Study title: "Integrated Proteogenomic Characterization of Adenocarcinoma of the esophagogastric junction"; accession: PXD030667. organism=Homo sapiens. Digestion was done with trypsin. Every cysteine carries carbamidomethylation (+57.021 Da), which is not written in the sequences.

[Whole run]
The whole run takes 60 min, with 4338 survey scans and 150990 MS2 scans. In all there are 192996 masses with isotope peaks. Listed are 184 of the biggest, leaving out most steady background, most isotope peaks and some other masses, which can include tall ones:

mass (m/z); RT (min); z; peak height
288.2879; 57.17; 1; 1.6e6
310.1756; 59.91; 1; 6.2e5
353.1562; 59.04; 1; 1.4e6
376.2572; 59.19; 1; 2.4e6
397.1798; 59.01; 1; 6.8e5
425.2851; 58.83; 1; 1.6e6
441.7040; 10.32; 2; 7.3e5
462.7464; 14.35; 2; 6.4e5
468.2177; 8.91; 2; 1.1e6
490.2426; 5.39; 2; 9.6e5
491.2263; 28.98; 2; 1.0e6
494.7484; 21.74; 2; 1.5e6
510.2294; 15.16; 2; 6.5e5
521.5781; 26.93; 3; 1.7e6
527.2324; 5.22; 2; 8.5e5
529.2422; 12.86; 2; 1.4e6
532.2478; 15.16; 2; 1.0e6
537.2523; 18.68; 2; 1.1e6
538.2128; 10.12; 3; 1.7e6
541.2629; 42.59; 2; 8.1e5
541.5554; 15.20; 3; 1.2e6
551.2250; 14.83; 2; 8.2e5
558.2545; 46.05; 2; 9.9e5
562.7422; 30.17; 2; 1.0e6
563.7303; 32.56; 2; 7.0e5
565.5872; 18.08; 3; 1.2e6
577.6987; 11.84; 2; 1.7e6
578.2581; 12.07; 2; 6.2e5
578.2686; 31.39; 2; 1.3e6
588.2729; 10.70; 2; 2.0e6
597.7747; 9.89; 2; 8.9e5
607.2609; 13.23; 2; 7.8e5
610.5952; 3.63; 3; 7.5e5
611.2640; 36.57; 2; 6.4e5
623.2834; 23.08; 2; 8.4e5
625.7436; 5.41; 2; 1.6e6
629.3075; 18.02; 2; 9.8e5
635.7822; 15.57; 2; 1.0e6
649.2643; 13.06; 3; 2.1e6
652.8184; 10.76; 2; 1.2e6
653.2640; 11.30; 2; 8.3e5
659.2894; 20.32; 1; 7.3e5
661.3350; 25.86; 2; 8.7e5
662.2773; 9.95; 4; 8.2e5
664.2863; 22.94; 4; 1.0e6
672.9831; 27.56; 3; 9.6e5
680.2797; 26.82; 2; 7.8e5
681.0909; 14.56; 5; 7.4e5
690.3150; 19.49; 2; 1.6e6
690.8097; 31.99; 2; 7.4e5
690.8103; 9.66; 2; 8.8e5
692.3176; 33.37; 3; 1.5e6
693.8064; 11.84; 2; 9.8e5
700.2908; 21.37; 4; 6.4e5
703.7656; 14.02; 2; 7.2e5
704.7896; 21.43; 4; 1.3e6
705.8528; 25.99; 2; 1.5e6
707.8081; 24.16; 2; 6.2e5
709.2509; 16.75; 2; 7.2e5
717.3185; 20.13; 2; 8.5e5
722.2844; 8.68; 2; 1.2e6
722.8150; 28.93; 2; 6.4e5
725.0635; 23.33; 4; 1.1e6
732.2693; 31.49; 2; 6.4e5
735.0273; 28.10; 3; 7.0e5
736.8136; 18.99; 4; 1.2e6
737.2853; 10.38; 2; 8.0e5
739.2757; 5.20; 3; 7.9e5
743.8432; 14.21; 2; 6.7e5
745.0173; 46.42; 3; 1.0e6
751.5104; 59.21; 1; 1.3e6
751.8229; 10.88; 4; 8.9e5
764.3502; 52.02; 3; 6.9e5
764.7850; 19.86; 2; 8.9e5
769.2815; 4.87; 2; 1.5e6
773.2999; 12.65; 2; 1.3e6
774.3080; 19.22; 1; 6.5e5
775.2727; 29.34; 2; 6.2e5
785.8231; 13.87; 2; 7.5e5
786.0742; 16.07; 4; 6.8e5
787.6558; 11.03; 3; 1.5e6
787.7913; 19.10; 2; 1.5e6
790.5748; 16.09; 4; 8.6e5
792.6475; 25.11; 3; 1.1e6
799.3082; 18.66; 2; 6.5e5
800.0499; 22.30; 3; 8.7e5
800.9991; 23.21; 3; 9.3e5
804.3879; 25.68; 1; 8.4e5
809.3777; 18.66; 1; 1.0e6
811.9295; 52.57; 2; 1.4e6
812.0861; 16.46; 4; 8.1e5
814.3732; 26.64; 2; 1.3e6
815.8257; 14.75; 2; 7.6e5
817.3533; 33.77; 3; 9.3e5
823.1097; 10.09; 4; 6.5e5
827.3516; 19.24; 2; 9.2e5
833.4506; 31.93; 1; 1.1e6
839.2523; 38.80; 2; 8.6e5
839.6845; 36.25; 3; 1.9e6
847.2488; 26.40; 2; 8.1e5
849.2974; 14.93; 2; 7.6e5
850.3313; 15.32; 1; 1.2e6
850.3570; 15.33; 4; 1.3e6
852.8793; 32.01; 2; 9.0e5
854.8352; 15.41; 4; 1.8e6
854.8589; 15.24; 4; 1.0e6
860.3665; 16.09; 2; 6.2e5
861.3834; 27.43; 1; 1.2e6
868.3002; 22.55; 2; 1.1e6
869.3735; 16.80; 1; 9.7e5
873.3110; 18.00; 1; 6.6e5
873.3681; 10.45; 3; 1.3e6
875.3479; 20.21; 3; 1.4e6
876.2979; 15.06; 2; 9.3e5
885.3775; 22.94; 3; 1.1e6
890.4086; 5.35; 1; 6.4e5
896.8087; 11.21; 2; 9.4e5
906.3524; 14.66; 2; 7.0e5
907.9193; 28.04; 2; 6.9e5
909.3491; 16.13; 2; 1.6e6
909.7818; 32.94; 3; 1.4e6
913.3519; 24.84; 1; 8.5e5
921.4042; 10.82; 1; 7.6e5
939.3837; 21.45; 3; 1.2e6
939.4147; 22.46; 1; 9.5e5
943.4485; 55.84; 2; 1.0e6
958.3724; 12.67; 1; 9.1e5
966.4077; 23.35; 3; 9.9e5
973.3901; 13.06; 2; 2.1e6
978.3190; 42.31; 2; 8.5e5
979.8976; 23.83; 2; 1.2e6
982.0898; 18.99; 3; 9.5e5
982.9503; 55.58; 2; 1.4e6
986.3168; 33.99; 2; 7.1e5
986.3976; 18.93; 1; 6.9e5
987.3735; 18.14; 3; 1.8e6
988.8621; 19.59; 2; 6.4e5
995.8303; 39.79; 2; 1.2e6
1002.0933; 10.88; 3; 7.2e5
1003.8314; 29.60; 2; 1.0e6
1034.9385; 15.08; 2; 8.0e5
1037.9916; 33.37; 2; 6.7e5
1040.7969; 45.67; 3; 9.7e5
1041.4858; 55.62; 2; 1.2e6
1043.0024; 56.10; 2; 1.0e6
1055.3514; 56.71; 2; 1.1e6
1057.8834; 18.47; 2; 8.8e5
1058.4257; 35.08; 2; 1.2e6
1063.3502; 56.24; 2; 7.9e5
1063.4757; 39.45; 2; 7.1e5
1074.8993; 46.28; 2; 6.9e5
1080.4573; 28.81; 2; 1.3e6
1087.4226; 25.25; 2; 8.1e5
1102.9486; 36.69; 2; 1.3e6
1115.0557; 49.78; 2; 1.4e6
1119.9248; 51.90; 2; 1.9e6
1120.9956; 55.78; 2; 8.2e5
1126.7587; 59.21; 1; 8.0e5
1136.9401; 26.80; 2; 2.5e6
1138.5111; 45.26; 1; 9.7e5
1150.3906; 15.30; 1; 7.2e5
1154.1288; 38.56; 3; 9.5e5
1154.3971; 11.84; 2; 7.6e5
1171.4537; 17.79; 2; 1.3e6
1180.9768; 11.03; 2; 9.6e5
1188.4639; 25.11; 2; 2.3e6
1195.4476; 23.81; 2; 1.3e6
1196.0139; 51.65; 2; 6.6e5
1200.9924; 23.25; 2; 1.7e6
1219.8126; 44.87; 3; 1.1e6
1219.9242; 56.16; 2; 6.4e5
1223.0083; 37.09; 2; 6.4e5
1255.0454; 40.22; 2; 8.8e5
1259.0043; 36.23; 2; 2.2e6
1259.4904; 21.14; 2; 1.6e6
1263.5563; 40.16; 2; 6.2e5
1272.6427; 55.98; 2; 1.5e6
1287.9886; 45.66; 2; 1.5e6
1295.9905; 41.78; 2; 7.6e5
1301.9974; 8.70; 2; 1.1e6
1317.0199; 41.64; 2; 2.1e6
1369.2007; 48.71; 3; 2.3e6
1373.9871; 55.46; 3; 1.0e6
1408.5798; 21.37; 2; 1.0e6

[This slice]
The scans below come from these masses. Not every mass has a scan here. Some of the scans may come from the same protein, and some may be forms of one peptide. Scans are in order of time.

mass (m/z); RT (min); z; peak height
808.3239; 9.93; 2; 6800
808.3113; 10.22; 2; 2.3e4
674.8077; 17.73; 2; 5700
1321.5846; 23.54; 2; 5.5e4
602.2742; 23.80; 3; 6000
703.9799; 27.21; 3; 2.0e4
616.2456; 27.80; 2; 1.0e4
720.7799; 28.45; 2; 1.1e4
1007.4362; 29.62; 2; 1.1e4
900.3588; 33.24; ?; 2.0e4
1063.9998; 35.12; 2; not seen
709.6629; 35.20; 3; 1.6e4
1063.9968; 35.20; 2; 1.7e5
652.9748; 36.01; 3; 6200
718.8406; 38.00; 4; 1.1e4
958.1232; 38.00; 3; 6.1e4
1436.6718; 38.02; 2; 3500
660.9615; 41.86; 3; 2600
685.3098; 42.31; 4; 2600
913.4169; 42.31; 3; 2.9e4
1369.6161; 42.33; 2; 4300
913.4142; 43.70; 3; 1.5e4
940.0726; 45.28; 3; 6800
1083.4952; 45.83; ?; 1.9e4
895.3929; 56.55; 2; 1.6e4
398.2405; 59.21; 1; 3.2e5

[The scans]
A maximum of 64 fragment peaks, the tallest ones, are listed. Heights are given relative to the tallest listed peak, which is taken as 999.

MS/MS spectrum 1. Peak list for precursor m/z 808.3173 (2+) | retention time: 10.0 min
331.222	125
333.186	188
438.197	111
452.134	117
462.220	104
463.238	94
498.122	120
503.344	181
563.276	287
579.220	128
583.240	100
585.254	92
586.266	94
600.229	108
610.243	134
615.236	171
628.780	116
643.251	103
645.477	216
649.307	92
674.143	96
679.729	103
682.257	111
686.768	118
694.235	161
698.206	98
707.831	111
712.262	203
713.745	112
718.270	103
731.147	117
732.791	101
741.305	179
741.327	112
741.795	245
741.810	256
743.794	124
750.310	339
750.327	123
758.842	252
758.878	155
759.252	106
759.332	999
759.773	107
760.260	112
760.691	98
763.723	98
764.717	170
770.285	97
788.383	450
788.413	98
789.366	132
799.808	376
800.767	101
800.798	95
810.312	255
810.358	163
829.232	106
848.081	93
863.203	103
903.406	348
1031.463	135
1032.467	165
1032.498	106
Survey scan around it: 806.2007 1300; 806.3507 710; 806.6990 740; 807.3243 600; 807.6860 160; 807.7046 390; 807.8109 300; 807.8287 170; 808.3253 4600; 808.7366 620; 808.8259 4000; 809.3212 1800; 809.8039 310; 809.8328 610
Match: ENSSS[+79.9663]QDPQTEGTR
Certainty: about even, 45%
Other contenders: ENSS[+79.9663]SQDPQTEGTR [about even, 40%]; ENS[+79.9663]SSQDPQTEGTR [less likely, 10%]
Protein: Poliovirus receptor (PVR, P15151)
Matched peaks (first sequence): precursor-H3PO4++ (759.33) | y7+ (788.38) | precursor-NH3++ (799.81) | y8+ (903.41) | y5+ (563.28) | y3+ (333.19) | b6-H3PO4+ (615.24) | y9+ isotope (1032.47) | y9+ (1031.46) | y13++ (743.79) | internal SS[+79.9663]QD (498.12) | y12++ (686.77) | y4+ (462.22) | y11++ (643.25)

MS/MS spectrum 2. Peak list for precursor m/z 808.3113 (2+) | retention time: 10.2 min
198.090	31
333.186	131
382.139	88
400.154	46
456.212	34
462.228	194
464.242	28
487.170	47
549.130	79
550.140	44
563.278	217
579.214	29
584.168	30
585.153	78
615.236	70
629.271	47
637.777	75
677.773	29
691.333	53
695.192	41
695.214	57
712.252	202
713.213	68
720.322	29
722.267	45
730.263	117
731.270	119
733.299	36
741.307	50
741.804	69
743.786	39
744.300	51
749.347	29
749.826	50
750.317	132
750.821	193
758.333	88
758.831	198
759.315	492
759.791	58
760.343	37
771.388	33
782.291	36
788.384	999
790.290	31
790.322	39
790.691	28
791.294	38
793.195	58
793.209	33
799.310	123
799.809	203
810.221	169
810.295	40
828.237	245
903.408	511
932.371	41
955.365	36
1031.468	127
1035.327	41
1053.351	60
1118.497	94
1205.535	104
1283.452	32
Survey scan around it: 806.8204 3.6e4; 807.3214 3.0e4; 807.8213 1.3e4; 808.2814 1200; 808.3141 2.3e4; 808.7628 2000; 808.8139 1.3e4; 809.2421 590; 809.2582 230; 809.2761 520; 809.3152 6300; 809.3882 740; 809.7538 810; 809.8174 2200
Match: ENS[+79.9663]SSQDPQTEGTR
Certainty: highly likely, 95%
Other contenders: ENSS[+79.9663]SQDPQTEGTR [less likely, 5%]
Protein: Poliovirus receptor (PVR, P15151)
Matched peaks (first sequence): y7+ (788.38) | y8+ (903.41) | precursor-H3PO4++ (759.32) | b7+ (828.24) | y5+ (563.28) | precursor-NH3++ (799.81) | y4+ (462.23) | b7-H2O+ (810.22) | y3+ (333.19) | y9+ (1031.47) | precursor-H2O++ (799.31) | b7-H3PO4+ (730.26) | y11+ (1205.54) | y10+ (1118.50) | b5+ (585.15) | y12-H3PO4++ (637.78) | b6-H3PO4+ (615.24) | b6+ (713.21) | b9+ (1053.35) | y6+ (691.33) | b5-H3PO4+ (487.17) | b9-H2O+ (1035.33) | y13++ (743.79) | b9-H3PO4+ (955.37) | b11+ (1283.45) | y12-H2O++ (677.77)

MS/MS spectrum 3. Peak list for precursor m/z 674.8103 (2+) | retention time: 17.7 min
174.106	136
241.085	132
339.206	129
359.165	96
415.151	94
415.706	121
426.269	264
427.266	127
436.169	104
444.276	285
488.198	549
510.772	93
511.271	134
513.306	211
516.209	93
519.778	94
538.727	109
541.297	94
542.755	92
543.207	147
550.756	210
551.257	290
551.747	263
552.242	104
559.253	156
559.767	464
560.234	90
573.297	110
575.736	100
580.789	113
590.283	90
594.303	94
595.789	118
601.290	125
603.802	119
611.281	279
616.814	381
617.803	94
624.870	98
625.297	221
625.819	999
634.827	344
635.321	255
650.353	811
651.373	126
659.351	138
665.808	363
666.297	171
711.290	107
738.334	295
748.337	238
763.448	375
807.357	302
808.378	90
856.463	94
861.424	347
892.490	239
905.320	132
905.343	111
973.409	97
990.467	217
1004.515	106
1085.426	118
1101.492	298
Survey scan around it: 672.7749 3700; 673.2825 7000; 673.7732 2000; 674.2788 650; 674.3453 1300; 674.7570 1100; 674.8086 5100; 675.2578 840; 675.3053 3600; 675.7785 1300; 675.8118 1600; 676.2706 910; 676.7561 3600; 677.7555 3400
Match: TEQELHS[+79.9663]PTVK
Certainty: almost certain, 99%
Protein: Protein POF1B (POF1B, Q8WVV4)
Matched peaks: precursor-H3PO4++ (625.82) | y6-H3PO4+ (650.35) | b4+ (488.20) | y9++ (559.77) | y7-H3PO4+ (763.45) | precursor-H2O++ (665.81) | y7+ (861.42) | b7-H3PO4+ (807.36) | y9-NH3+ (1101.49) | b6+ (738.33) | y9-NH3++ (551.26) | y4+ (444.28) | y5+ (611.28) | y4-H2O+ (426.27) | y8-H3PO4+ (892.49) | y6+ (748.34) | y8+ (990.47) | y5-H3PO4+ (513.31) | y9-H2O++ (550.76) | precursor-NH3++ (666.30) | b5+ (601.29) | b9-H2O+ (1085.43) | b7+ (905.34) | y9-H3PO4++ (510.77)

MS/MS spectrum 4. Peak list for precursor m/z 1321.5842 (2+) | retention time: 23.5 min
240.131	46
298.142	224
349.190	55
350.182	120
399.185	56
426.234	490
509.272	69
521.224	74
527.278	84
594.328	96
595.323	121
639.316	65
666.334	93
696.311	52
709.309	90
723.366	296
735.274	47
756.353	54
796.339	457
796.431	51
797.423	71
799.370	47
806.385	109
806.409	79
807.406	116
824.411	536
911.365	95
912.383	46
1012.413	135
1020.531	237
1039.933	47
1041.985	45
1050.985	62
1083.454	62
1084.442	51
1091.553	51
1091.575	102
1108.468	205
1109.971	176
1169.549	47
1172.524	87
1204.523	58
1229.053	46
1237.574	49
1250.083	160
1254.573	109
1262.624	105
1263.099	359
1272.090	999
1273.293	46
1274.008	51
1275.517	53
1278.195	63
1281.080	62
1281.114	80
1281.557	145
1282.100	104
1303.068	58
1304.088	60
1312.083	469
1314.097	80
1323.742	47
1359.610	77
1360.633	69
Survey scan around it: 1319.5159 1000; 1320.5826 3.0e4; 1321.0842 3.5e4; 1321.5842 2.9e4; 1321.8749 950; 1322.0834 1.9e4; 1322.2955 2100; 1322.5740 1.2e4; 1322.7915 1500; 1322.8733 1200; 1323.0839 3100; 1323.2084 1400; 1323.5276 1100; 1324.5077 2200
Match: no reliable match

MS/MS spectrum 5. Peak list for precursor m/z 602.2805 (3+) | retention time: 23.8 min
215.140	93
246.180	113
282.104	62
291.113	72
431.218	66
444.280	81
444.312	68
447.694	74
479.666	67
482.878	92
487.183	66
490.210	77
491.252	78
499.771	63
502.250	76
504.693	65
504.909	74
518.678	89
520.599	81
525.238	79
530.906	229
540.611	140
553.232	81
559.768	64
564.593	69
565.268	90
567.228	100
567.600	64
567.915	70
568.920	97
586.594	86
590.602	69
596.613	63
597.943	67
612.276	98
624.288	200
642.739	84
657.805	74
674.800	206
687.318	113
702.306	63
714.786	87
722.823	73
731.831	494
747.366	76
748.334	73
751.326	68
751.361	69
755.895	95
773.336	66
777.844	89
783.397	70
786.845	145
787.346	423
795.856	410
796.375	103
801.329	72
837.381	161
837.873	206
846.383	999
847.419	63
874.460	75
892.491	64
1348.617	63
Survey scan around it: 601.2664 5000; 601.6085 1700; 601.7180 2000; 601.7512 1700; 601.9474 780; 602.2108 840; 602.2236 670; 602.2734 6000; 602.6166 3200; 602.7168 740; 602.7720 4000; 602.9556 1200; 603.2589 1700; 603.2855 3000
Relative to scan 3, the neutral mass is about 456.21 Da heavier. The peaks in common include scan 3's y4+, y6+ and y9++.
Match: ITQNTEQELHS[+79.9663]PTVK
Certainty: almost certain, 99%
Protein: Protein POF1B (POF1B, Q8WVV4)
Matched peaks: y14++ (846.38) | y12++ (731.83) | y13-NH3++ (787.35) | y13++ (795.86) | y13+++ (530.91) | y14-NH3++ (837.87) | y11++ (674.80) | y10++ (624.29) | y14-H2O++ (837.38) | y13-H2O++ (786.85) | y2+ (246.18) | b6+ (687.32) | b2+ (215.14) | y4+ (444.28) | y12-H2O++ (722.82) | y6+ (748.33) | y14+++ (564.59) | y7++ (431.22) | y9++ (559.77) | y8-H3PO4+ (892.49) | y11+ (1348.62) | precursor-NH3+++ (596.61)

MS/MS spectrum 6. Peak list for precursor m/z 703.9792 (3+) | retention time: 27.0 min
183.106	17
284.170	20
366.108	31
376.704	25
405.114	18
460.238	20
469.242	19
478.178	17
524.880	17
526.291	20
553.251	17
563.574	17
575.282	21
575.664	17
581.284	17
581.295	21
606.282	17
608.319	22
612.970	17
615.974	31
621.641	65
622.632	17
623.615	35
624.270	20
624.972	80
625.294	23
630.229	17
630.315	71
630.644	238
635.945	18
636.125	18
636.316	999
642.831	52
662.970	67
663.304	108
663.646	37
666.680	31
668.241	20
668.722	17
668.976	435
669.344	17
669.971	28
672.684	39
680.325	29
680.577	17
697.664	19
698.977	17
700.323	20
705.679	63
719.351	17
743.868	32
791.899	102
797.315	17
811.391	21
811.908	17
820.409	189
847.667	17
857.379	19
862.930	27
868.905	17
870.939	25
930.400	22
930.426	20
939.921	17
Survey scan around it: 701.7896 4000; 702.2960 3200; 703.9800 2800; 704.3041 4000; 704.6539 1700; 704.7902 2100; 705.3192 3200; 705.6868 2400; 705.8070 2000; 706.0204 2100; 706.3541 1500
Match: unassigned

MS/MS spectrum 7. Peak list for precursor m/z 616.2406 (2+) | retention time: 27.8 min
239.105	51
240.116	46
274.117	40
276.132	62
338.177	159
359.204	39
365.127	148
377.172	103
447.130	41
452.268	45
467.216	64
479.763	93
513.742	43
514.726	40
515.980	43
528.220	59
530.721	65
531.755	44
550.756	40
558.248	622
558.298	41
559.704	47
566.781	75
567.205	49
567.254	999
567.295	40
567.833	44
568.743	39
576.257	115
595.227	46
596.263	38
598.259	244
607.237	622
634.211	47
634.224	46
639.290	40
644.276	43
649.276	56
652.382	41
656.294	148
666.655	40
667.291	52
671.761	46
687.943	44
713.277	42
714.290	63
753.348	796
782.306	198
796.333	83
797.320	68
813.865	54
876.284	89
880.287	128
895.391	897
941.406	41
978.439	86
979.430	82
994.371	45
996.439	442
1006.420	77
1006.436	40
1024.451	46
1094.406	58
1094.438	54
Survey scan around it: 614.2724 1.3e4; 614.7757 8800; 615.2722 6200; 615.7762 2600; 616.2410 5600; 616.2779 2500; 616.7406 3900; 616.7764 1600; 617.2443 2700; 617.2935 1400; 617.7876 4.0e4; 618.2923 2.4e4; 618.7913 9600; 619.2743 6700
Match: HTLS[+79.9663]DMEYR
Certainty: almost certain, 99%
Protein: Protein POF1B (POF1B, Q8WVV4)
Matched peaks: precursor-H3PO4++ (567.25) | y7-H3PO4+ (895.39) | precursor-H2O++ (607.24) | y8-H3PO4+ (996.44) | y4+ (598.26) | y6-H3PO4+ (782.31) | y2+ (338.18) | y6+ (880.29) | b7-H2O+ (876.28) | b7-H3PO4+ (796.33) | y3+ (467.22) | y8+ (1094.44) | b6-H3PO4+ (667.29) | b5+ (634.22) | y5+ (713.28)

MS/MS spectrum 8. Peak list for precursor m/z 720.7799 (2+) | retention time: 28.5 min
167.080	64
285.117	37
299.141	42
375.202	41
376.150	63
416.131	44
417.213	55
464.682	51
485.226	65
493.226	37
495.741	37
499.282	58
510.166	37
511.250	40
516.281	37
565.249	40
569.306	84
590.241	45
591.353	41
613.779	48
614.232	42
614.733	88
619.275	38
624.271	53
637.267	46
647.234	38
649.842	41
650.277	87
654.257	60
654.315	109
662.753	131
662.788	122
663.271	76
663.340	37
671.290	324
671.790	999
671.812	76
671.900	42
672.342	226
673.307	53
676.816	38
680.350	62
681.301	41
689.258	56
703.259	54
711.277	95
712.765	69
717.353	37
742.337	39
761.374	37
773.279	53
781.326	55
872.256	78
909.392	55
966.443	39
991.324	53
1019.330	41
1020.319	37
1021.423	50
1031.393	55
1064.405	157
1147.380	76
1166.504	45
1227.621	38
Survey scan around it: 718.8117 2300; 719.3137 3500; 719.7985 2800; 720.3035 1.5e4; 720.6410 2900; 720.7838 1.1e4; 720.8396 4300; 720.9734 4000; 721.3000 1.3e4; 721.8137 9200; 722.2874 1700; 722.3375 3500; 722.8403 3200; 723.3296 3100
Match: REGSCS[+79.9663]DFQFK
Certainty: more likely than not, 80%
Other contenders: REGS[+79.9663]CSDFQFK [less likely, 10%]
Protein: Protein POF1B (POF1B, Q8WVV4)
Matched peaks (first sequence): precursor-H3PO4++ (671.79) | y4+ (569.31) | b7+ (872.26) | b9+ (1147.38) | a8+ (991.32) | b8+ (1019.33) | b8++ (510.17)

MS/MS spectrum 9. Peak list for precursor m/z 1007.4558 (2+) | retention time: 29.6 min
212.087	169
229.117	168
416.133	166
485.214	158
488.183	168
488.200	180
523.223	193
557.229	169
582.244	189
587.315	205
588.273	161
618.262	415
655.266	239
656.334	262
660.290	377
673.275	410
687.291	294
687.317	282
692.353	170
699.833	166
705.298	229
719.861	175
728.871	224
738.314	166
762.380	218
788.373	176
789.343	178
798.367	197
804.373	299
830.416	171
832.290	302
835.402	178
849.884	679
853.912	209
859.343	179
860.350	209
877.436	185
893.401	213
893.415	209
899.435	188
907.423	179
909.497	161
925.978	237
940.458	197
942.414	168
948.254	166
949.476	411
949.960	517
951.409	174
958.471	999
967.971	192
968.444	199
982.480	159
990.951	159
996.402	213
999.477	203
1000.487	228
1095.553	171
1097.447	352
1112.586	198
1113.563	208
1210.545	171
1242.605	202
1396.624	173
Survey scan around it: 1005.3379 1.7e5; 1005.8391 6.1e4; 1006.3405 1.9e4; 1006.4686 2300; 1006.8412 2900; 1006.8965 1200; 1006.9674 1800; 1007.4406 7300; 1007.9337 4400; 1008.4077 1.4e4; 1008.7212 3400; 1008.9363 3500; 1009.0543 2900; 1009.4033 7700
Match: IDSSGSASVLTHS[+79.9663]SSGNSLK
Certainty: about even, 50%
Other contenders: IDSSGSASVLTHSSSGNS[+79.9663]LK [less likely, 25%]; IDSSGSASVLTHSSS[+79.9663]GNSLK [less likely, 15%]
Protein: Oxysterol-binding protein-related protein 9 (OSBPL9, Q96SU4)
Matched peaks (first sequence): precursor-H3PO4++ (958.47) | y17++ (849.88) | b7+ (618.26) | y10+ (1097.45) | b9+ (804.37) | b8-H2O+ (687.29) | b8+ (705.30) | b11-H2O+ (1000.49) | y15-H3PO4++ (728.87) | y18++ (893.40) | y9+ (996.40) | y6-H2O+ (587.32) | y10-H3PO4+ (999.48) | y11-H3PO4+ (1112.59) | b10-H2O+ (899.44) | y8+ (859.34) | y13+ (1396.62) | y11+ (1210.55) | y7+ (692.35) | b2+ (229.12) | y19-NH3++ (942.41) | b15-H3PO4++ (699.83)

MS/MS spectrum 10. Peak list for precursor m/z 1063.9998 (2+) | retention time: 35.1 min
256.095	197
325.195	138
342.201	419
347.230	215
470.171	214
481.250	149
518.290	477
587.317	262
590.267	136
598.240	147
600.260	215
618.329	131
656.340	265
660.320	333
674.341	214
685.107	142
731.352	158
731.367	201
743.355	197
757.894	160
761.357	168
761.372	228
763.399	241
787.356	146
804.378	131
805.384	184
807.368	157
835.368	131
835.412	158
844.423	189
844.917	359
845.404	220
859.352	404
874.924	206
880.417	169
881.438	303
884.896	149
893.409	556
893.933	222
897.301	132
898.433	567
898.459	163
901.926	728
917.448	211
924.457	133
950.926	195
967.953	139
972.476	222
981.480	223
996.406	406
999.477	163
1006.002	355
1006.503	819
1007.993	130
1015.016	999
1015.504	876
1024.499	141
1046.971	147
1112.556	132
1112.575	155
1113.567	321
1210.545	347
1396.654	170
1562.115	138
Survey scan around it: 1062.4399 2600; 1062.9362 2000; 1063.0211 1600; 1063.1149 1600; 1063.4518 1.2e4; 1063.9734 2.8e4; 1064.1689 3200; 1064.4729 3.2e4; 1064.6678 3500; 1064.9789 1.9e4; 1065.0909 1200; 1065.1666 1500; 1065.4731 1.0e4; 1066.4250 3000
Match: LIDSSGSASVLTHSSS[+79.9663]GNSLK
Certainty: highly likely, 95%
Protein: Oxysterol-binding protein-related protein 9 (OSBPL9, Q96SU4)
Matched peaks: precursor-H3PO4++ (1015.02) | y19-H3PO4++ (901.93) | y9-H3PO4+ (898.43) | y18++ (893.41) | y5+ (518.29) | b3+ (342.20) | y9+ (996.41) | y8+ (859.35) | y11+ (1210.55) | b7+ (660.32) | b12-H2O+ (1113.57) | y6-H3PO4+ (587.32) | y8-H3PO4+ (761.37) | y3+ (347.23) | y7-H3PO4+ (674.34) | b10+ (917.45) | y19++ (950.93) | y18-H3PO4++ (844.42) | y13+ (1396.65) | y10-H3PO4+ (999.48) | b8+ (731.35) | y11-H3PO4+ (1112.58) | y18-NH3++ (884.90)

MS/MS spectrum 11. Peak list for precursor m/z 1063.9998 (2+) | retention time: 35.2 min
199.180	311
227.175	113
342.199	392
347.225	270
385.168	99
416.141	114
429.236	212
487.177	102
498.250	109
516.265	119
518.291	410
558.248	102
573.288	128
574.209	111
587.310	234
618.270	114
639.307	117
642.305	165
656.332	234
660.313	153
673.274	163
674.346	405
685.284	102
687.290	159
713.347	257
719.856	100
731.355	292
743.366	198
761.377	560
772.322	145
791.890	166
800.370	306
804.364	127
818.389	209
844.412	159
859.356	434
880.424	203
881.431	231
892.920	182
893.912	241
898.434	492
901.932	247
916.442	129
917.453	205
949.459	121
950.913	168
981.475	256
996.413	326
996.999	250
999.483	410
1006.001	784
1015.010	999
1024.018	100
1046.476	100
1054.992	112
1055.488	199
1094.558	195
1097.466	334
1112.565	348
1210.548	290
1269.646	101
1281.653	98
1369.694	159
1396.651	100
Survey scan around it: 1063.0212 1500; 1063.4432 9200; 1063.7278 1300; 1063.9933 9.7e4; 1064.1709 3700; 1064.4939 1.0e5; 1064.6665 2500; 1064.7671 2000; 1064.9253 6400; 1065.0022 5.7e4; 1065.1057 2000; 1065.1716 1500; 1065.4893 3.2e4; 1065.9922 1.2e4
Same precursor as scan 10 and at about the same time. The peaks in common include scan 10's b10+, y3+, y5+, y8+, y9+, y11+, y13+ and y19++.
Match: LIDSSGSASVLTHSSS[+79.9663]GNSLK
Certainty: highly likely, 95%
Protein: Oxysterol-binding protein-related protein 9 (OSBPL9, Q96SU4)
Matched peaks: precursor-H3PO4++ (1015.01) | y8-H3PO4+ (761.38) | y9-H3PO4+ (898.43) | y8+ (859.36) | y5+ (518.29) | y10-H3PO4+ (999.48) | y7-H3PO4+ (674.35) | b3+ (342.20) | y11-H3PO4+ (1112.57) | y10+ (1097.47) | y9+ (996.41) | a2+ (199.18) | b9-H2O+ (800.37) | b8+ (731.36) | y11+ (1210.55) | y3+ (347.23) | b8-H2O+ (713.35) | y19-H3PO4++ (901.93) | y6-H3PO4+ (587.31) | b4+ (429.24) | b9+ (818.39) | b10+ (917.45) | precursor-NH3++ (1055.49) | y19++ (950.91) | b7-H2O+ (642.31) | y18-H3PO4++ (844.41) | y14-H3PO4+ (1369.69) | b7+ (660.31) | y7+ (772.32) | b6+ (573.29) | b5+ (516.27) | b2+ (227.18) | precursor-H2O++ (1054.99) | b5-H2O+ (498.25) | y6+ (685.28) | y13+ (1396.65)

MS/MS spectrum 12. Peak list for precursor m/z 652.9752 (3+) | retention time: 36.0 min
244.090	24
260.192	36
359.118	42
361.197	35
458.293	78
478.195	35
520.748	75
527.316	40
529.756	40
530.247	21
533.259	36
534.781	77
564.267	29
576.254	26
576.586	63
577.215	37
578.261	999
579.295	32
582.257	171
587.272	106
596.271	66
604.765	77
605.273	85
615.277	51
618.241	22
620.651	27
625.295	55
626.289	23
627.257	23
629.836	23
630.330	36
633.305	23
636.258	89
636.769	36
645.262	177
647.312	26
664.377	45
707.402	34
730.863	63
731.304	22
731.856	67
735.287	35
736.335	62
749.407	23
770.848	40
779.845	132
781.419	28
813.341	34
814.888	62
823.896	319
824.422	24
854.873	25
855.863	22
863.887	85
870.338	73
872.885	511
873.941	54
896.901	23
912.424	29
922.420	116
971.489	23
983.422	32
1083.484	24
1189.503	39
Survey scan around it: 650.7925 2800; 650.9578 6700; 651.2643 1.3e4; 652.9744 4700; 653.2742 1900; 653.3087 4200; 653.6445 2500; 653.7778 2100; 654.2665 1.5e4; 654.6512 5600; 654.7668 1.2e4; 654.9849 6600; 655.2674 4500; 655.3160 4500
Match: LVWSDHSQELHS[+79.9663]PTLK
Certainty: almost certain, 98%
Protein: Protein POF1B (POF1B, Q8WVV4)
Matched peaks: y14++ (872.89) | y14-H3PO4++ (823.90) | y14+++ (582.26) | y13++ (779.85) | y15++ (922.42) | y14-H2O++ (863.89) | y4+ (458.29) | y13-H3PO4++ (730.86) | y12++ (736.34) | y5+ (625.30) | y6-H3PO4+ (664.38) | y5-H3PO4+ (527.32) | y13-H2O++ (770.85) | y2+ (260.19) | y11-H3PO4++ (629.84) | b15-H2O++ (896.90)

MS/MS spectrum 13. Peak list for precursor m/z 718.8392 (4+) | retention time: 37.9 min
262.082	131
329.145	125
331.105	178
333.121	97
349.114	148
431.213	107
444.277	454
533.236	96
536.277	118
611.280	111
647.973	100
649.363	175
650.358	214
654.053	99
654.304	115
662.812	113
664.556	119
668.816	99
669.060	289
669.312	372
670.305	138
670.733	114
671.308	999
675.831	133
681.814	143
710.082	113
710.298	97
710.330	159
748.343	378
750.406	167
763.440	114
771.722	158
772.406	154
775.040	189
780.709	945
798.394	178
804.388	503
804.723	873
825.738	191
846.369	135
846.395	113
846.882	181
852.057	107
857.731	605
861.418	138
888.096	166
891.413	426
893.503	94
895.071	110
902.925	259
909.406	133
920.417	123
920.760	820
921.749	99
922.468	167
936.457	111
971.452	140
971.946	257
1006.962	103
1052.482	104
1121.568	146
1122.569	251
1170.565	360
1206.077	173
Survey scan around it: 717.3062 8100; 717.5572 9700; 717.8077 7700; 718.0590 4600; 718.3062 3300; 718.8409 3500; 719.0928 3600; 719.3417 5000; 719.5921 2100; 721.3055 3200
Compared with scan 5, the neutral mass is about 1067.51 Da heavier. The peaks in common include that scan's y4+, y6+ and y7++. Shifted by that mass, divided by the ion's charge: scan 5's y14+++ to 920.42 (y24+++ here).
Match: ISTCAPSTLHITQNTEQELHS[+79.9663]PTVK
Certainty: almost certain, 98%
Protein: Protein POF1B (POF1B, Q8WVV4)
Matched peaks: y20+++ (780.71) | y21+++ isotope (804.72) | y22+++ (857.73) | y21+++ (804.39) | y4+ (444.28) | y23+++ (891.41) | y6+ (748.34) | y20++ (1170.57) | y15++ (902.93) | y16++ isotope (971.95) | y6-H3PO4+ (650.36) | internal STC-H2O (331.11) | internal PSTLHI (649.36) | y21++ (1206.08) | y16-H3PO4++ (922.47) | internal STC (349.11) | y20-H3PO4++ (1121.57) | y16++ (971.45) | y7+ (861.42) | internal TC (262.08) | y24+++ (920.42) | internal PSTLH (536.28) | y7-H3PO4+ (763.44) | y5+ (611.28) | y7++ (431.21) | y16+++ (647.97) | y23++++ (668.82) | internal TCA (333.12) | b5+ (533.24)

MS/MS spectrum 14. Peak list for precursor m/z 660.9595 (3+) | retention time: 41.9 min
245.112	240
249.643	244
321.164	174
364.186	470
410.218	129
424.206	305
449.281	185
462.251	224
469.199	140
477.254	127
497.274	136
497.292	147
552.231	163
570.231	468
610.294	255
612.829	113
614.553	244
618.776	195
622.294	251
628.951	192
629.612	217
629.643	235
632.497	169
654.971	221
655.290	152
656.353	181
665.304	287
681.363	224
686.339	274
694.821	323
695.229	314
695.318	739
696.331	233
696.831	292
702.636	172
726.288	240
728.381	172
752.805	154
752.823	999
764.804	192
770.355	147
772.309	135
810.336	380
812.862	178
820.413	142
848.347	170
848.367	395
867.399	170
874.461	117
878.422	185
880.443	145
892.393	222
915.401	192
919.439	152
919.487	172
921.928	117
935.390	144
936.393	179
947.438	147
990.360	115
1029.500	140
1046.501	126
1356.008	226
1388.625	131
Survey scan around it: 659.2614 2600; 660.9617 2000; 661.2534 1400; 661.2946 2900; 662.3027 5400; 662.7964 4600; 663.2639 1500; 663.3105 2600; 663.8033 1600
Match: ISYIPDEEVSS[+79.9663]PSPPQR
Certainty: more likely than not, 80%
Other contenders: ISYIPDEEVSSPS[+79.9663]PPQR [less likely, 10%]
Protein: Insulin-like growth factor 2 mRNA-binding protein 2 (IGF2BP2, Q9Y6M1)
Matched peaks (first sequence): y13++ (752.82) | b3+ (364.19) | y7+ (848.37) | y6+ (681.36) | precursor-H2O+++ (654.97) | precursor-NH3+++ (655.29) | a8+ (919.44) | y4+ (497.29) | b8+ (947.44) | y8+ (935.39) | b9+ (1046.50)

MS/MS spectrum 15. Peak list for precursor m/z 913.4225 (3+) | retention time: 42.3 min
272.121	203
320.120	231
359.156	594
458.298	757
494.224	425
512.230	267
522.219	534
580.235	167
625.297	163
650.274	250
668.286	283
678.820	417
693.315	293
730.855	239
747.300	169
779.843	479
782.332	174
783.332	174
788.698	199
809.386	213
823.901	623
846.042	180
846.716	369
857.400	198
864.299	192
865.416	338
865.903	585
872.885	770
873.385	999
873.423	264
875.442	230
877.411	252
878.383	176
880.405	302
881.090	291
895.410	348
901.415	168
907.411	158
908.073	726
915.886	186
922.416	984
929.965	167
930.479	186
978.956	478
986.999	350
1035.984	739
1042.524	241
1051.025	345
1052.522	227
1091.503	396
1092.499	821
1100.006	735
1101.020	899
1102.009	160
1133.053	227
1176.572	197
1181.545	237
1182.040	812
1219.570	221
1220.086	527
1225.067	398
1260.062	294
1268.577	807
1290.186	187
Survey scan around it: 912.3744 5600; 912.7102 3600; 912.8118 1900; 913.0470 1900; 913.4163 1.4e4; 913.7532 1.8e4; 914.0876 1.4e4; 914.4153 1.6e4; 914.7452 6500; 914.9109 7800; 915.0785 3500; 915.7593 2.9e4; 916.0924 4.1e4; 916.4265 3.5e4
Compared with scan 12, the neutral mass is about 781.34 Da heavier. Shared peaks include that scan's y4+, y5+, y13++, y14++ and y15++.
Match: TTSSYQNLVWSDHSQELHS[+79.9663]PTLK
Certainty: almost certain, 98%
Protein: Protein POF1B (POF1B, Q8WVV4)
Matched peaks: y14++ isotope (873.39) | y15++ (922.42) | y21++ (1268.58) | y14++ (872.89) | y4+ (458.30) | y17++ (1035.98) | y18++ (1100.01) | y14-H3PO4++ (823.90) | b4-H2O+ (359.16) | b5-H2O+ (522.22) | y13++ (779.84) | y16++ (978.96) | y8-NH3++ (494.22) | y11++ (678.82) | y20++ (1225.07) | y18-NH3++ (1091.50) | y17-H3PO4++ (987.00) | b8+ (895.41) | y18-H3PO4++ (1051.03) | y21-NH3++ (1260.06) | b6+ (668.29) | y15-H3PO4++ (873.42) | b8-H2O+ (877.41) | b6-H2O+ (650.27) | y13-H3PO4++ (730.86) | y19++ (1181.55) | y7+ (875.44) | y10+ (1219.57) | b3-H2O+ (272.12) | b8-NH3+ (878.38) | b7+ isotope (783.33) | b7+ (782.33) | y16-H3PO4++ (929.97) | y5+ (625.30) | precursor-H2O+++ (907.41)

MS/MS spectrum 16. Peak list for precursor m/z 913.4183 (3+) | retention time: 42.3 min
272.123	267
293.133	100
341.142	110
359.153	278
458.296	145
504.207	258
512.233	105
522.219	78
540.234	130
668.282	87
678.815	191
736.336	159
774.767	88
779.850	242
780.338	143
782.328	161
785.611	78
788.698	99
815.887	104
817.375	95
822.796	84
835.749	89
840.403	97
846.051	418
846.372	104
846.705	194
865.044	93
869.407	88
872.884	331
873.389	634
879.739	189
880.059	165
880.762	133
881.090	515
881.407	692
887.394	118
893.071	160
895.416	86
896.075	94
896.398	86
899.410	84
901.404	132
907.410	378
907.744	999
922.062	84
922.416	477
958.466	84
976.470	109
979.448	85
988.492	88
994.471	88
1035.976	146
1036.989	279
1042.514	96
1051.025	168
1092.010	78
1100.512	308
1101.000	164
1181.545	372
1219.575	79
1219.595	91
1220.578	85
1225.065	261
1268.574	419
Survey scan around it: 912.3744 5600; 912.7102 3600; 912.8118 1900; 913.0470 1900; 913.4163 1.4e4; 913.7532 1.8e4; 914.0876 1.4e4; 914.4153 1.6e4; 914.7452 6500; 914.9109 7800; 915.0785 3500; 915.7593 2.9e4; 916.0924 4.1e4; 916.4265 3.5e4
The same precursor as scan 15 and at about the same time. The peaks in common include scan 15's y11++, y13++, y14++, y15++, y17++, y19++, y20++ and y21++.
Match: TTSSYQNLVWSDHSQELHS[+79.9663]PTLK
Certainty: highly likely, 85%
Other contenders: TTSSYQNLVWSDHS[+79.9663]QELHSPTLK [less likely, 15%]
Protein: Protein POF1B (POF1B, Q8WVV4)
Matched peaks (first sequence): precursor-NH3+++ (907.74) | y14++ isotope (873.39) | y15++ (922.42) | y21++ (1268.57) | y21+++ (846.05) | precursor-H2O+++ (907.41) | y19++ (1181.55) | y14++ (872.88) | b4-H2O+ (359.15) | b3-H2O+ (272.12) | y20++ (1225.07) | y13++ (779.85) | y11++ (678.82) | y22+++ (879.74) | y18-H3PO4++ (1051.03) | b7+ (782.33) | y12++ (736.34) | y17++ (1035.98) | y4+ (458.30) | precursor-H3PO4+++ (880.76) | b5+ (540.23) | b9-H2O+ (976.47) | a5+ (512.23) | y21-H3PO4++ (1219.60) | b9+ (994.47) | b6+ (668.28) | b8+ (895.42) | y10+ isotope (1220.58) | y10+ (1219.58) | b5-H2O+ (522.22) | b19-H3PO4++ (1092.01)

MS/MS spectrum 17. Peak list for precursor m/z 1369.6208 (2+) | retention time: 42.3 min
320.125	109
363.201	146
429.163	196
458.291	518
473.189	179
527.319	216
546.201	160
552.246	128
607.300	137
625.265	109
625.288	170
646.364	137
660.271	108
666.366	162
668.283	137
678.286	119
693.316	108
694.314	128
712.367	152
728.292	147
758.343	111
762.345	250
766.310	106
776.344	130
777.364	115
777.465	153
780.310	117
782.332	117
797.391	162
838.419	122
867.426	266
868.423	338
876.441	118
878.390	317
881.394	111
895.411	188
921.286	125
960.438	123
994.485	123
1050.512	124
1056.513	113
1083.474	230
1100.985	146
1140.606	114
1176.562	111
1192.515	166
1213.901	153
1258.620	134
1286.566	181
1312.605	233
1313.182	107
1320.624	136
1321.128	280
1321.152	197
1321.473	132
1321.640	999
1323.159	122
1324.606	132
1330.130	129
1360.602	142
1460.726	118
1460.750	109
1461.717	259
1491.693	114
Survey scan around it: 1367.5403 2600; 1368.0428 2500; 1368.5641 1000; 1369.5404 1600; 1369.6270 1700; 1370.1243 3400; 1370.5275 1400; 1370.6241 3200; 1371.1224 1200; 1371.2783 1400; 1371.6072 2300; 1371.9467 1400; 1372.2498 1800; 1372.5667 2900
Same neutral mass as scan 16, at another charge and at about the same time. Recurring here: that scan's b6+, b7+, b8+, b9+ and y4+.
Match: TTSSYQNLVWSDHSQELHS[+79.9663]PTLK
Certainty: highly likely, 90%
Protein: Protein POF1B (POF1B, Q8WVV4)
Matched peaks: y4+ (458.29) | b8-NH3+ (878.39) | precursor-H3PO4++ isotope (1321.13) | y6+ (762.35) | y5-H3PO4+ (527.32) | b8+ (895.41) | y5+ (625.29) | y7-H3PO4+ (777.47) | precursor-H2O++ (1360.60) | b6+ (668.28) | precursor-H3PO4++ (1320.62) | y11-H3PO4+ (1258.62) | b9+ (994.49) | y13-H3PO4+ (1460.73) | b7+ (782.33)

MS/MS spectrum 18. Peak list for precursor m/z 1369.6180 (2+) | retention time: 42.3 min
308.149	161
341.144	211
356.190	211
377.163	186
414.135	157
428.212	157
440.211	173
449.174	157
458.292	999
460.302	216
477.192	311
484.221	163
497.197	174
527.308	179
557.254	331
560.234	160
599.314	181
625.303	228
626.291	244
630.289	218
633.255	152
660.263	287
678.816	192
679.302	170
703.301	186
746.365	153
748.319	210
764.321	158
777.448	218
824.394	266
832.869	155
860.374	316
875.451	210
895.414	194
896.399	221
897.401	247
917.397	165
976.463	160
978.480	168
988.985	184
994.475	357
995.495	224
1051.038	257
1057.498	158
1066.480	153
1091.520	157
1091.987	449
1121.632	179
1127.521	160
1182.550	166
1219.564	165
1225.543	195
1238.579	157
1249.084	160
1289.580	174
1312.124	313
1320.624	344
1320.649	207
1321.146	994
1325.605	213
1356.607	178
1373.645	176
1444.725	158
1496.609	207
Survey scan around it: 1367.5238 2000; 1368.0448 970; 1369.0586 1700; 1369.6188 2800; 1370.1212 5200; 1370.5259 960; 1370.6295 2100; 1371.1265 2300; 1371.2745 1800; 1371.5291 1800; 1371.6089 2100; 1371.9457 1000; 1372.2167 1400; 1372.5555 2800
The same precursor as scan 17 and at about the same time. Recurring here: scan 17's b8+, b9+, y4+ and y5+.
Match: TTSSYQNLVWSDHSQELHS[+79.9663]PTLK
Certainty: highly likely, 90%
Protein: Protein POF1B (POF1B, Q8WVV4)
Matched peaks: y4+ (458.29) | b19-H3PO4++ (1091.99) | b9+ (994.48) | y18-H3PO4++ (1051.04) | y5+ (625.30) | y7-H3PO4+ (777.45) | internal QNL (356.19) | y7+ (875.45) | precursor-H3PO4++ (1320.65) | b8+ (895.41) | y11++ (678.82) | b4+ (377.16) | y5-H3PO4+ (527.31) | y11+ (1356.61) | y10+ (1219.56) | b9-H2O+ (976.46) | b7-H2O+ (764.32) | b18++ (1057.50) | y18-NH3++ (1091.52)

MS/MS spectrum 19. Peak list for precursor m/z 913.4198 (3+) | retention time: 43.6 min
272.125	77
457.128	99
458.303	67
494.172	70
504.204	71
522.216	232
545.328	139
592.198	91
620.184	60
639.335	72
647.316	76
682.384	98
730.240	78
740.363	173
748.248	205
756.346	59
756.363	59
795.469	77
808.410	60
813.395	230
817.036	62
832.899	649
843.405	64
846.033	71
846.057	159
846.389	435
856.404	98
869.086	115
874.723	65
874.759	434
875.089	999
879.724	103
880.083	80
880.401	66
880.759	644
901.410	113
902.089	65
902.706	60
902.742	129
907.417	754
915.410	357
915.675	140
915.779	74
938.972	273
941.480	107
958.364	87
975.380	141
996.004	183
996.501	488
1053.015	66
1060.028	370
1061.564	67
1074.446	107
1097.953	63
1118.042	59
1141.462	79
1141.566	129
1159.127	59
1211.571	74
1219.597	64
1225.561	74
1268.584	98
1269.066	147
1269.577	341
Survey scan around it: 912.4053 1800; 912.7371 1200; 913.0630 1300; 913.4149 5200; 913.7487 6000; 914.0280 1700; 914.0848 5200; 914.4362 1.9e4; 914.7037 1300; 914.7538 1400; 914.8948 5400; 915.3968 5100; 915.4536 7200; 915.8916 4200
Match: TTS[+79.9663]SYQNLVWSDHSQELHSPTLK
Certainty: less likely, 35%
Other contenders: T[+79.9663]TSSYQNLVWSDHSQELHSPTLK [less likely, 25%]; TTSS[+79.9663]YQNLVWSDHSQELHSPTLK [less likely, 20%]; TT[+79.9663]SSYQNLVWSDHSQELHSPTLK [less likely, 15%]
Protein: Protein POF1B (POF1B, Q8WVV4)
Matched peaks (first sequence): precursor-H2O+++ (907.42) | y14++ (832.90) | precursor-H3PO4+++ (880.76) | y21+++ isotope (846.39) | y18++ (1060.03) | y16++ (938.97) | b5-H3PO4+ (522.22) | b6+ (748.25) | y17++ (996.00) | y21+++ (846.06) | b8+ (975.38) | y5+ (545.33) | y19++ (1141.57) | b9+ (1074.45) | b4+ (457.13) | y6+ (682.38) | y21++ (1268.58) | b8-NH3+ (958.36) | b6-H2O+ (730.24) | b3-H3PO4+ (272.13) | y7+ (795.47) | y4+ (458.30) | y21-H3PO4++ (1219.60)

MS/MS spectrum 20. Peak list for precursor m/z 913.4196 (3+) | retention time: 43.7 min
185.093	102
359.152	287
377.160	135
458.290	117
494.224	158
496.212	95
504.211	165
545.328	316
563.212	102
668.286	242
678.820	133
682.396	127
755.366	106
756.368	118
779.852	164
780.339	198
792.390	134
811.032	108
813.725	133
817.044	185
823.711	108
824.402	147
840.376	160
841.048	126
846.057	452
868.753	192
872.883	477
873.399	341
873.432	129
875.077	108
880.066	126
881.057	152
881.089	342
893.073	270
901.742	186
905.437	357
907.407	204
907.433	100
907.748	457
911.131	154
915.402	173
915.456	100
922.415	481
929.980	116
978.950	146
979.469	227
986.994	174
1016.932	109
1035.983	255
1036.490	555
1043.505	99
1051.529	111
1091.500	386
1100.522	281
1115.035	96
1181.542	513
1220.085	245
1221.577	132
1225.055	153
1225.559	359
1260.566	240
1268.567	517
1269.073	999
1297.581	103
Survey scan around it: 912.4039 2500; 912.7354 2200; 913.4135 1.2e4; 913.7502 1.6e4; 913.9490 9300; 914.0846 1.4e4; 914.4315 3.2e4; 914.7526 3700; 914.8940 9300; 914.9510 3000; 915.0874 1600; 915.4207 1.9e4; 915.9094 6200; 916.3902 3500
Same precursor as scan 16. A modification may sit on another residue here, which would move the fragments between the two sites. The peaks in common include that scan's y13++, y14++, y15++, y17++, y19++, y20++, y21++ and y21+++.
Match: TTSSYQNLVWSDHS[+79.9663]QELHSPTLK
Certainty: more likely than not, 80%
Other contenders: TTSSYQNLVWS[+79.9663]DHSQELHSPTLK [less likely, 15%]
Protein: Protein POF1B (POF1B, Q8WVV4)
Matched peaks (first sequence): y21++ isotope (1269.07) | y17++ isotope (1036.49) | y21++ (1268.57) | y19++ (1181.54) | y15++ (922.42) | y14++ (872.88) | precursor-NH3+++ (907.75) | y21+++ (846.06) | y18-NH3++ (1091.50) | y20++ isotope (1225.56) | y5+ (545.33) | b4-H2O+ (359.15) | y17++ (1035.98) | b6+ (668.29) | precursor-H2O+++ (907.41) | y20+++ (817.04) | y17-H3PO4++ (986.99) | y13++ (779.85) | y20++ (1225.06) | y16++ (978.95) | b4+ (377.16) | y11++ (678.82) | y15-H3PO4++ (873.43) | y6+ (682.40) | y4+ (458.29) | y16-H3PO4++ (929.98) | b2-H2O+ (185.09)

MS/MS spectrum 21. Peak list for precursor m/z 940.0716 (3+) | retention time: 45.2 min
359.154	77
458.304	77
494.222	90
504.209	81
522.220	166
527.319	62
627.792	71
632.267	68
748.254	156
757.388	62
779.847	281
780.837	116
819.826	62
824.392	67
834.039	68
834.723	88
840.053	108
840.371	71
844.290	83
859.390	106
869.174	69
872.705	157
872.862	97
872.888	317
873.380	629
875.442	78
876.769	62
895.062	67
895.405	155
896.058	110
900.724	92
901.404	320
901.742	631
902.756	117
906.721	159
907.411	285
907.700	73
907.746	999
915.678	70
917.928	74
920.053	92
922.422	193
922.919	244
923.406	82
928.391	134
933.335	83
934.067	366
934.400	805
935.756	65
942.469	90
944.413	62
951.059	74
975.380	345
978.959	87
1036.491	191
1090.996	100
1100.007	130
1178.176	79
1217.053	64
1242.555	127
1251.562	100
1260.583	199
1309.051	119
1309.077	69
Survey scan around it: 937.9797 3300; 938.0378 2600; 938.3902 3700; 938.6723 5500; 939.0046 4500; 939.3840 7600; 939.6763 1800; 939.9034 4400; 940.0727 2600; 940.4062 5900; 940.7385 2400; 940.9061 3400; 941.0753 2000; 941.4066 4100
Match: T[+79.9663]TSSYQNLVWSDHSQELHS[+79.9663]PTLK
Certainty: less likely, 25%
Other contenders: TTSS[+79.9663]YQNLVWSDHSQELHS[+79.9663]PTLK [less likely, 25%]; TTS[+79.9663]SYQNLVWSDHSQELHS[+79.9663]PTLK [less likely, 20%]; TT[+79.9663]SSYQNLVWSDHSQELHS[+79.9663]PTLK [less likely, 15%]
Protein: Protein POF1B (POF1B, Q8WVV4)
Matched peaks (first sequence): precursor-NH3+++ (934.40) | precursor-H2O+++ (934.07) | b8+ (975.38) | y14++ (872.89) | precursor-H3PO4+++ (907.41) | y13++ (779.85) | y15++ isotope (922.92) | y15++ (922.42) | b5-H3PO4+ (522.22) | b6+ (748.25) | y18++ (1100.01) | y16++ (978.96) | b7-H2O+ (844.29) | b16-H3PO4++ (923.41) | y7+ (875.44) | b4-H3PO4+ (359.15) | y5-H3PO4+ (527.32)

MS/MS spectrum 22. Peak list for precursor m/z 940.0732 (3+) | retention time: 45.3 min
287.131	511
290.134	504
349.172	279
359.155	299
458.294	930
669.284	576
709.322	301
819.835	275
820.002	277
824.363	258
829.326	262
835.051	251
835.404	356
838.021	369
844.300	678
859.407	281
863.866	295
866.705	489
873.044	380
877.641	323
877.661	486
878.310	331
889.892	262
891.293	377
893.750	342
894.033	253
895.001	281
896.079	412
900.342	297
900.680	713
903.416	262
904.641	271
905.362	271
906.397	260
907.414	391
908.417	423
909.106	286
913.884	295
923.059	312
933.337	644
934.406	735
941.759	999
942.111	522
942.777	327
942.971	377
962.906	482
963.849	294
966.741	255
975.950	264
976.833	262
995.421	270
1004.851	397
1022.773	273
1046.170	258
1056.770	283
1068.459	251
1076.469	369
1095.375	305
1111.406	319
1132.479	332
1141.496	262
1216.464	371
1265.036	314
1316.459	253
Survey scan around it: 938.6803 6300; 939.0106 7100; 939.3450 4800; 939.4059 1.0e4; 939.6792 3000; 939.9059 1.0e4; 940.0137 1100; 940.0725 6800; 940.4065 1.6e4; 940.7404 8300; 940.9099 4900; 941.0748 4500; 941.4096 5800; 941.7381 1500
Match: TTSSYQNLVWSDHS[+79.9663]QELHS[+79.9663]PTLK
Certainty: less likely, 25%
Other contenders: TTSSYQNLVWS[+79.9663]DHSQELHS[+79.9663]PTLK [less likely, 20%]; TTSSYQNLVWS[+79.9663]DHS[+79.9663]QELHSPTLK [less likely, 5%]
Protein: Protein POF1B (POF1B, Q8WVV4), if the peptide is right
Matched peaks (first sequence): y4+ (458.29) | precursor-NH3+++ (934.41) | b3+ (290.13) | precursor-H3PO4+++ (907.41) | y20++ (1265.04) | b4-H2O+ (359.16) | y14-H3PO4++ (863.87) | y13++ (819.84) | y22+++ (906.40)

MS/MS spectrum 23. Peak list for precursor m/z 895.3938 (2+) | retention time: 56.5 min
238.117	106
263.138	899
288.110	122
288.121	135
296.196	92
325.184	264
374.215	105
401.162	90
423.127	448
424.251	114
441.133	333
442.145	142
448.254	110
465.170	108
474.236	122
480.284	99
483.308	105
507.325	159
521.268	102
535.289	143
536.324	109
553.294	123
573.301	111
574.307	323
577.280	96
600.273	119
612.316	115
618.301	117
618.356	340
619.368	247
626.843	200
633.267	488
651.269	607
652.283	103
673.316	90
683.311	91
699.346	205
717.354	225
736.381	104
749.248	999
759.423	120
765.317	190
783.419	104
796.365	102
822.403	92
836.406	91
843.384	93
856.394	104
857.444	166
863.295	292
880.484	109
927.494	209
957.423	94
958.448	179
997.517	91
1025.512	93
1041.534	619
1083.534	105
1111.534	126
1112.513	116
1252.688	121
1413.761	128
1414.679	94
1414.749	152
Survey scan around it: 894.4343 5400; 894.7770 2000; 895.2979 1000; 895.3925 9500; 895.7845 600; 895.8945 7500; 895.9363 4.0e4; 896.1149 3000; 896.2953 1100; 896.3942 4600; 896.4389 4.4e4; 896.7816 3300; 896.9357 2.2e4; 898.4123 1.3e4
Match: VLTQMGSPLNPIS[+79.9663]S[+79.9663]VS
Certainty: about even, 55%
Other contenders: VLTQMGSPLNPIS[+79.9663]SVS[+79.9663] [less likely, 20%]; VLTQMGSPLNPISS[+79.9663]VS[+79.9663] [less likely, 15%]
Protein: Mothers against decapentaplegic homolog 5 (SMAD5, Q99717)
Matched peaks (first sequence): y6+ (749.25) | b10+ (1041.53) | y6-H3PO4+ (651.27) | y4-H3PO4+ (441.13) | y7+ (863.30) | internal PLN (325.18) | b7+ (717.35) | b9+ (927.49) | b7-H2O+ (699.35) | y7-H3PO4+ (765.32) | internal LTQM (474.24) | b6-H2O+ (612.32) | b4-H2O+ (424.25) | b5+ (573.30) | b3-H2O+ (296.20)

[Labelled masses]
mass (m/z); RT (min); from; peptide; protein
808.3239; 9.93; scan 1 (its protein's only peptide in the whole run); ENSSS[+79.9663]QDPQTEGTR (site uncertain); PVR (rests on one peptide)
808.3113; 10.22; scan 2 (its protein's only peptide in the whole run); ENS[+79.9663]SSQDPQTEGTR (site uncertain); PVR (rests on one peptide)
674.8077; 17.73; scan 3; TEQELHS[+79.9663]PTVK; POF1B
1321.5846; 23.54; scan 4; not assigned; -
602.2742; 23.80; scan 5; ITQNTEQELHS[+79.9663]PTVK; POF1B
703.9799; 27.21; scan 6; not assigned; -
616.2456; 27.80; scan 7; HTLS[+79.9663]DMEYR; POF1B
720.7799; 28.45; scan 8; REGSCS[+79.9663]DFQFK (site uncertain); POF1B
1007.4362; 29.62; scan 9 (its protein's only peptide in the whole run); IDSSGSASVLTHS[+79.9663]SSGNSLK (site uncertain); OSBPL9 (rests on one peptide)
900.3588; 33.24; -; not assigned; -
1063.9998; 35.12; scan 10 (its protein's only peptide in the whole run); LIDSSGSASVLTHSSS[+79.9663]GNSLK; OSBPL9 (rests on one peptide)
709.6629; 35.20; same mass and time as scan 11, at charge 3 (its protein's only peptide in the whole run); LIDSSGSASVLTHSSS[+79.9663]GNSLK; OSBPL9 (rests on one peptide)
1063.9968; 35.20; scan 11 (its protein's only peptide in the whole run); LIDSSGSASVLTHSSS[+79.9663]GNSLK; OSBPL9 (rests on one peptide)
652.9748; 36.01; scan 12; LVWSDHSQELHS[+79.9663]PTLK; POF1B
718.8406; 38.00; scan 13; ISTCAPSTLHITQNTEQELHS[+79.9663]PTVK; POF1B
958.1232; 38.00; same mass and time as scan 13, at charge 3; ISTCAPSTLHITQNTEQELHS[+79.9663]PTVK; POF1B
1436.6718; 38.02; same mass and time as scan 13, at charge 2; ISTCAPSTLHITQNTEQELHS[+79.9663]PTVK; POF1B
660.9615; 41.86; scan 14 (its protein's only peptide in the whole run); ISYIPDEEVSS[+79.9663]PSPPQR (site uncertain); IGF2BP2 (rests on one peptide)
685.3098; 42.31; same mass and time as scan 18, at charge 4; TTSSYQNLVWSDHSQELHS[+79.9663]PTLK; POF1B
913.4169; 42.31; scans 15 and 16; TTSSYQNLVWSDHSQELHS[+79.9663]PTLK; POF1B
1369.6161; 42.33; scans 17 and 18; TTSSYQNLVWSDHSQELHS[+79.9663]PTLK; POF1B
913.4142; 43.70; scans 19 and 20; TTSSYQNLVWSDHS[+79.9663]QELHSPTLK (site uncertain); POF1B
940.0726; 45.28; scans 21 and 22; T[+79.9663]TSSYQNLVWSDHSQELHS[+79.9663]PTLK (site uncertain); POF1B
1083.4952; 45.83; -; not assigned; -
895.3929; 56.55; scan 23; VLTQMGSPLNPIS[+79.9663]S[+79.9663]VS (site uncertain); SMAD5
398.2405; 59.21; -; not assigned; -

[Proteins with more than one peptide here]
- Scans 3, 5, 7, 8, 12, 13, 15, 16, 17, 18, 19, 20 and 21: 7 peptides of Protein POF1B (POF1B, Q8WVV4). These scans cover residues 80-127, 410-418 and 492-502 of its 589 residues. Scan 22 may belong here too.
- Scans 9, 10 and 11: 2 peptides of Oxysterol-binding protein-related protein 9 (OSBPL9, Q96SU4). These scans cover residues 311-331 of its 736 residues.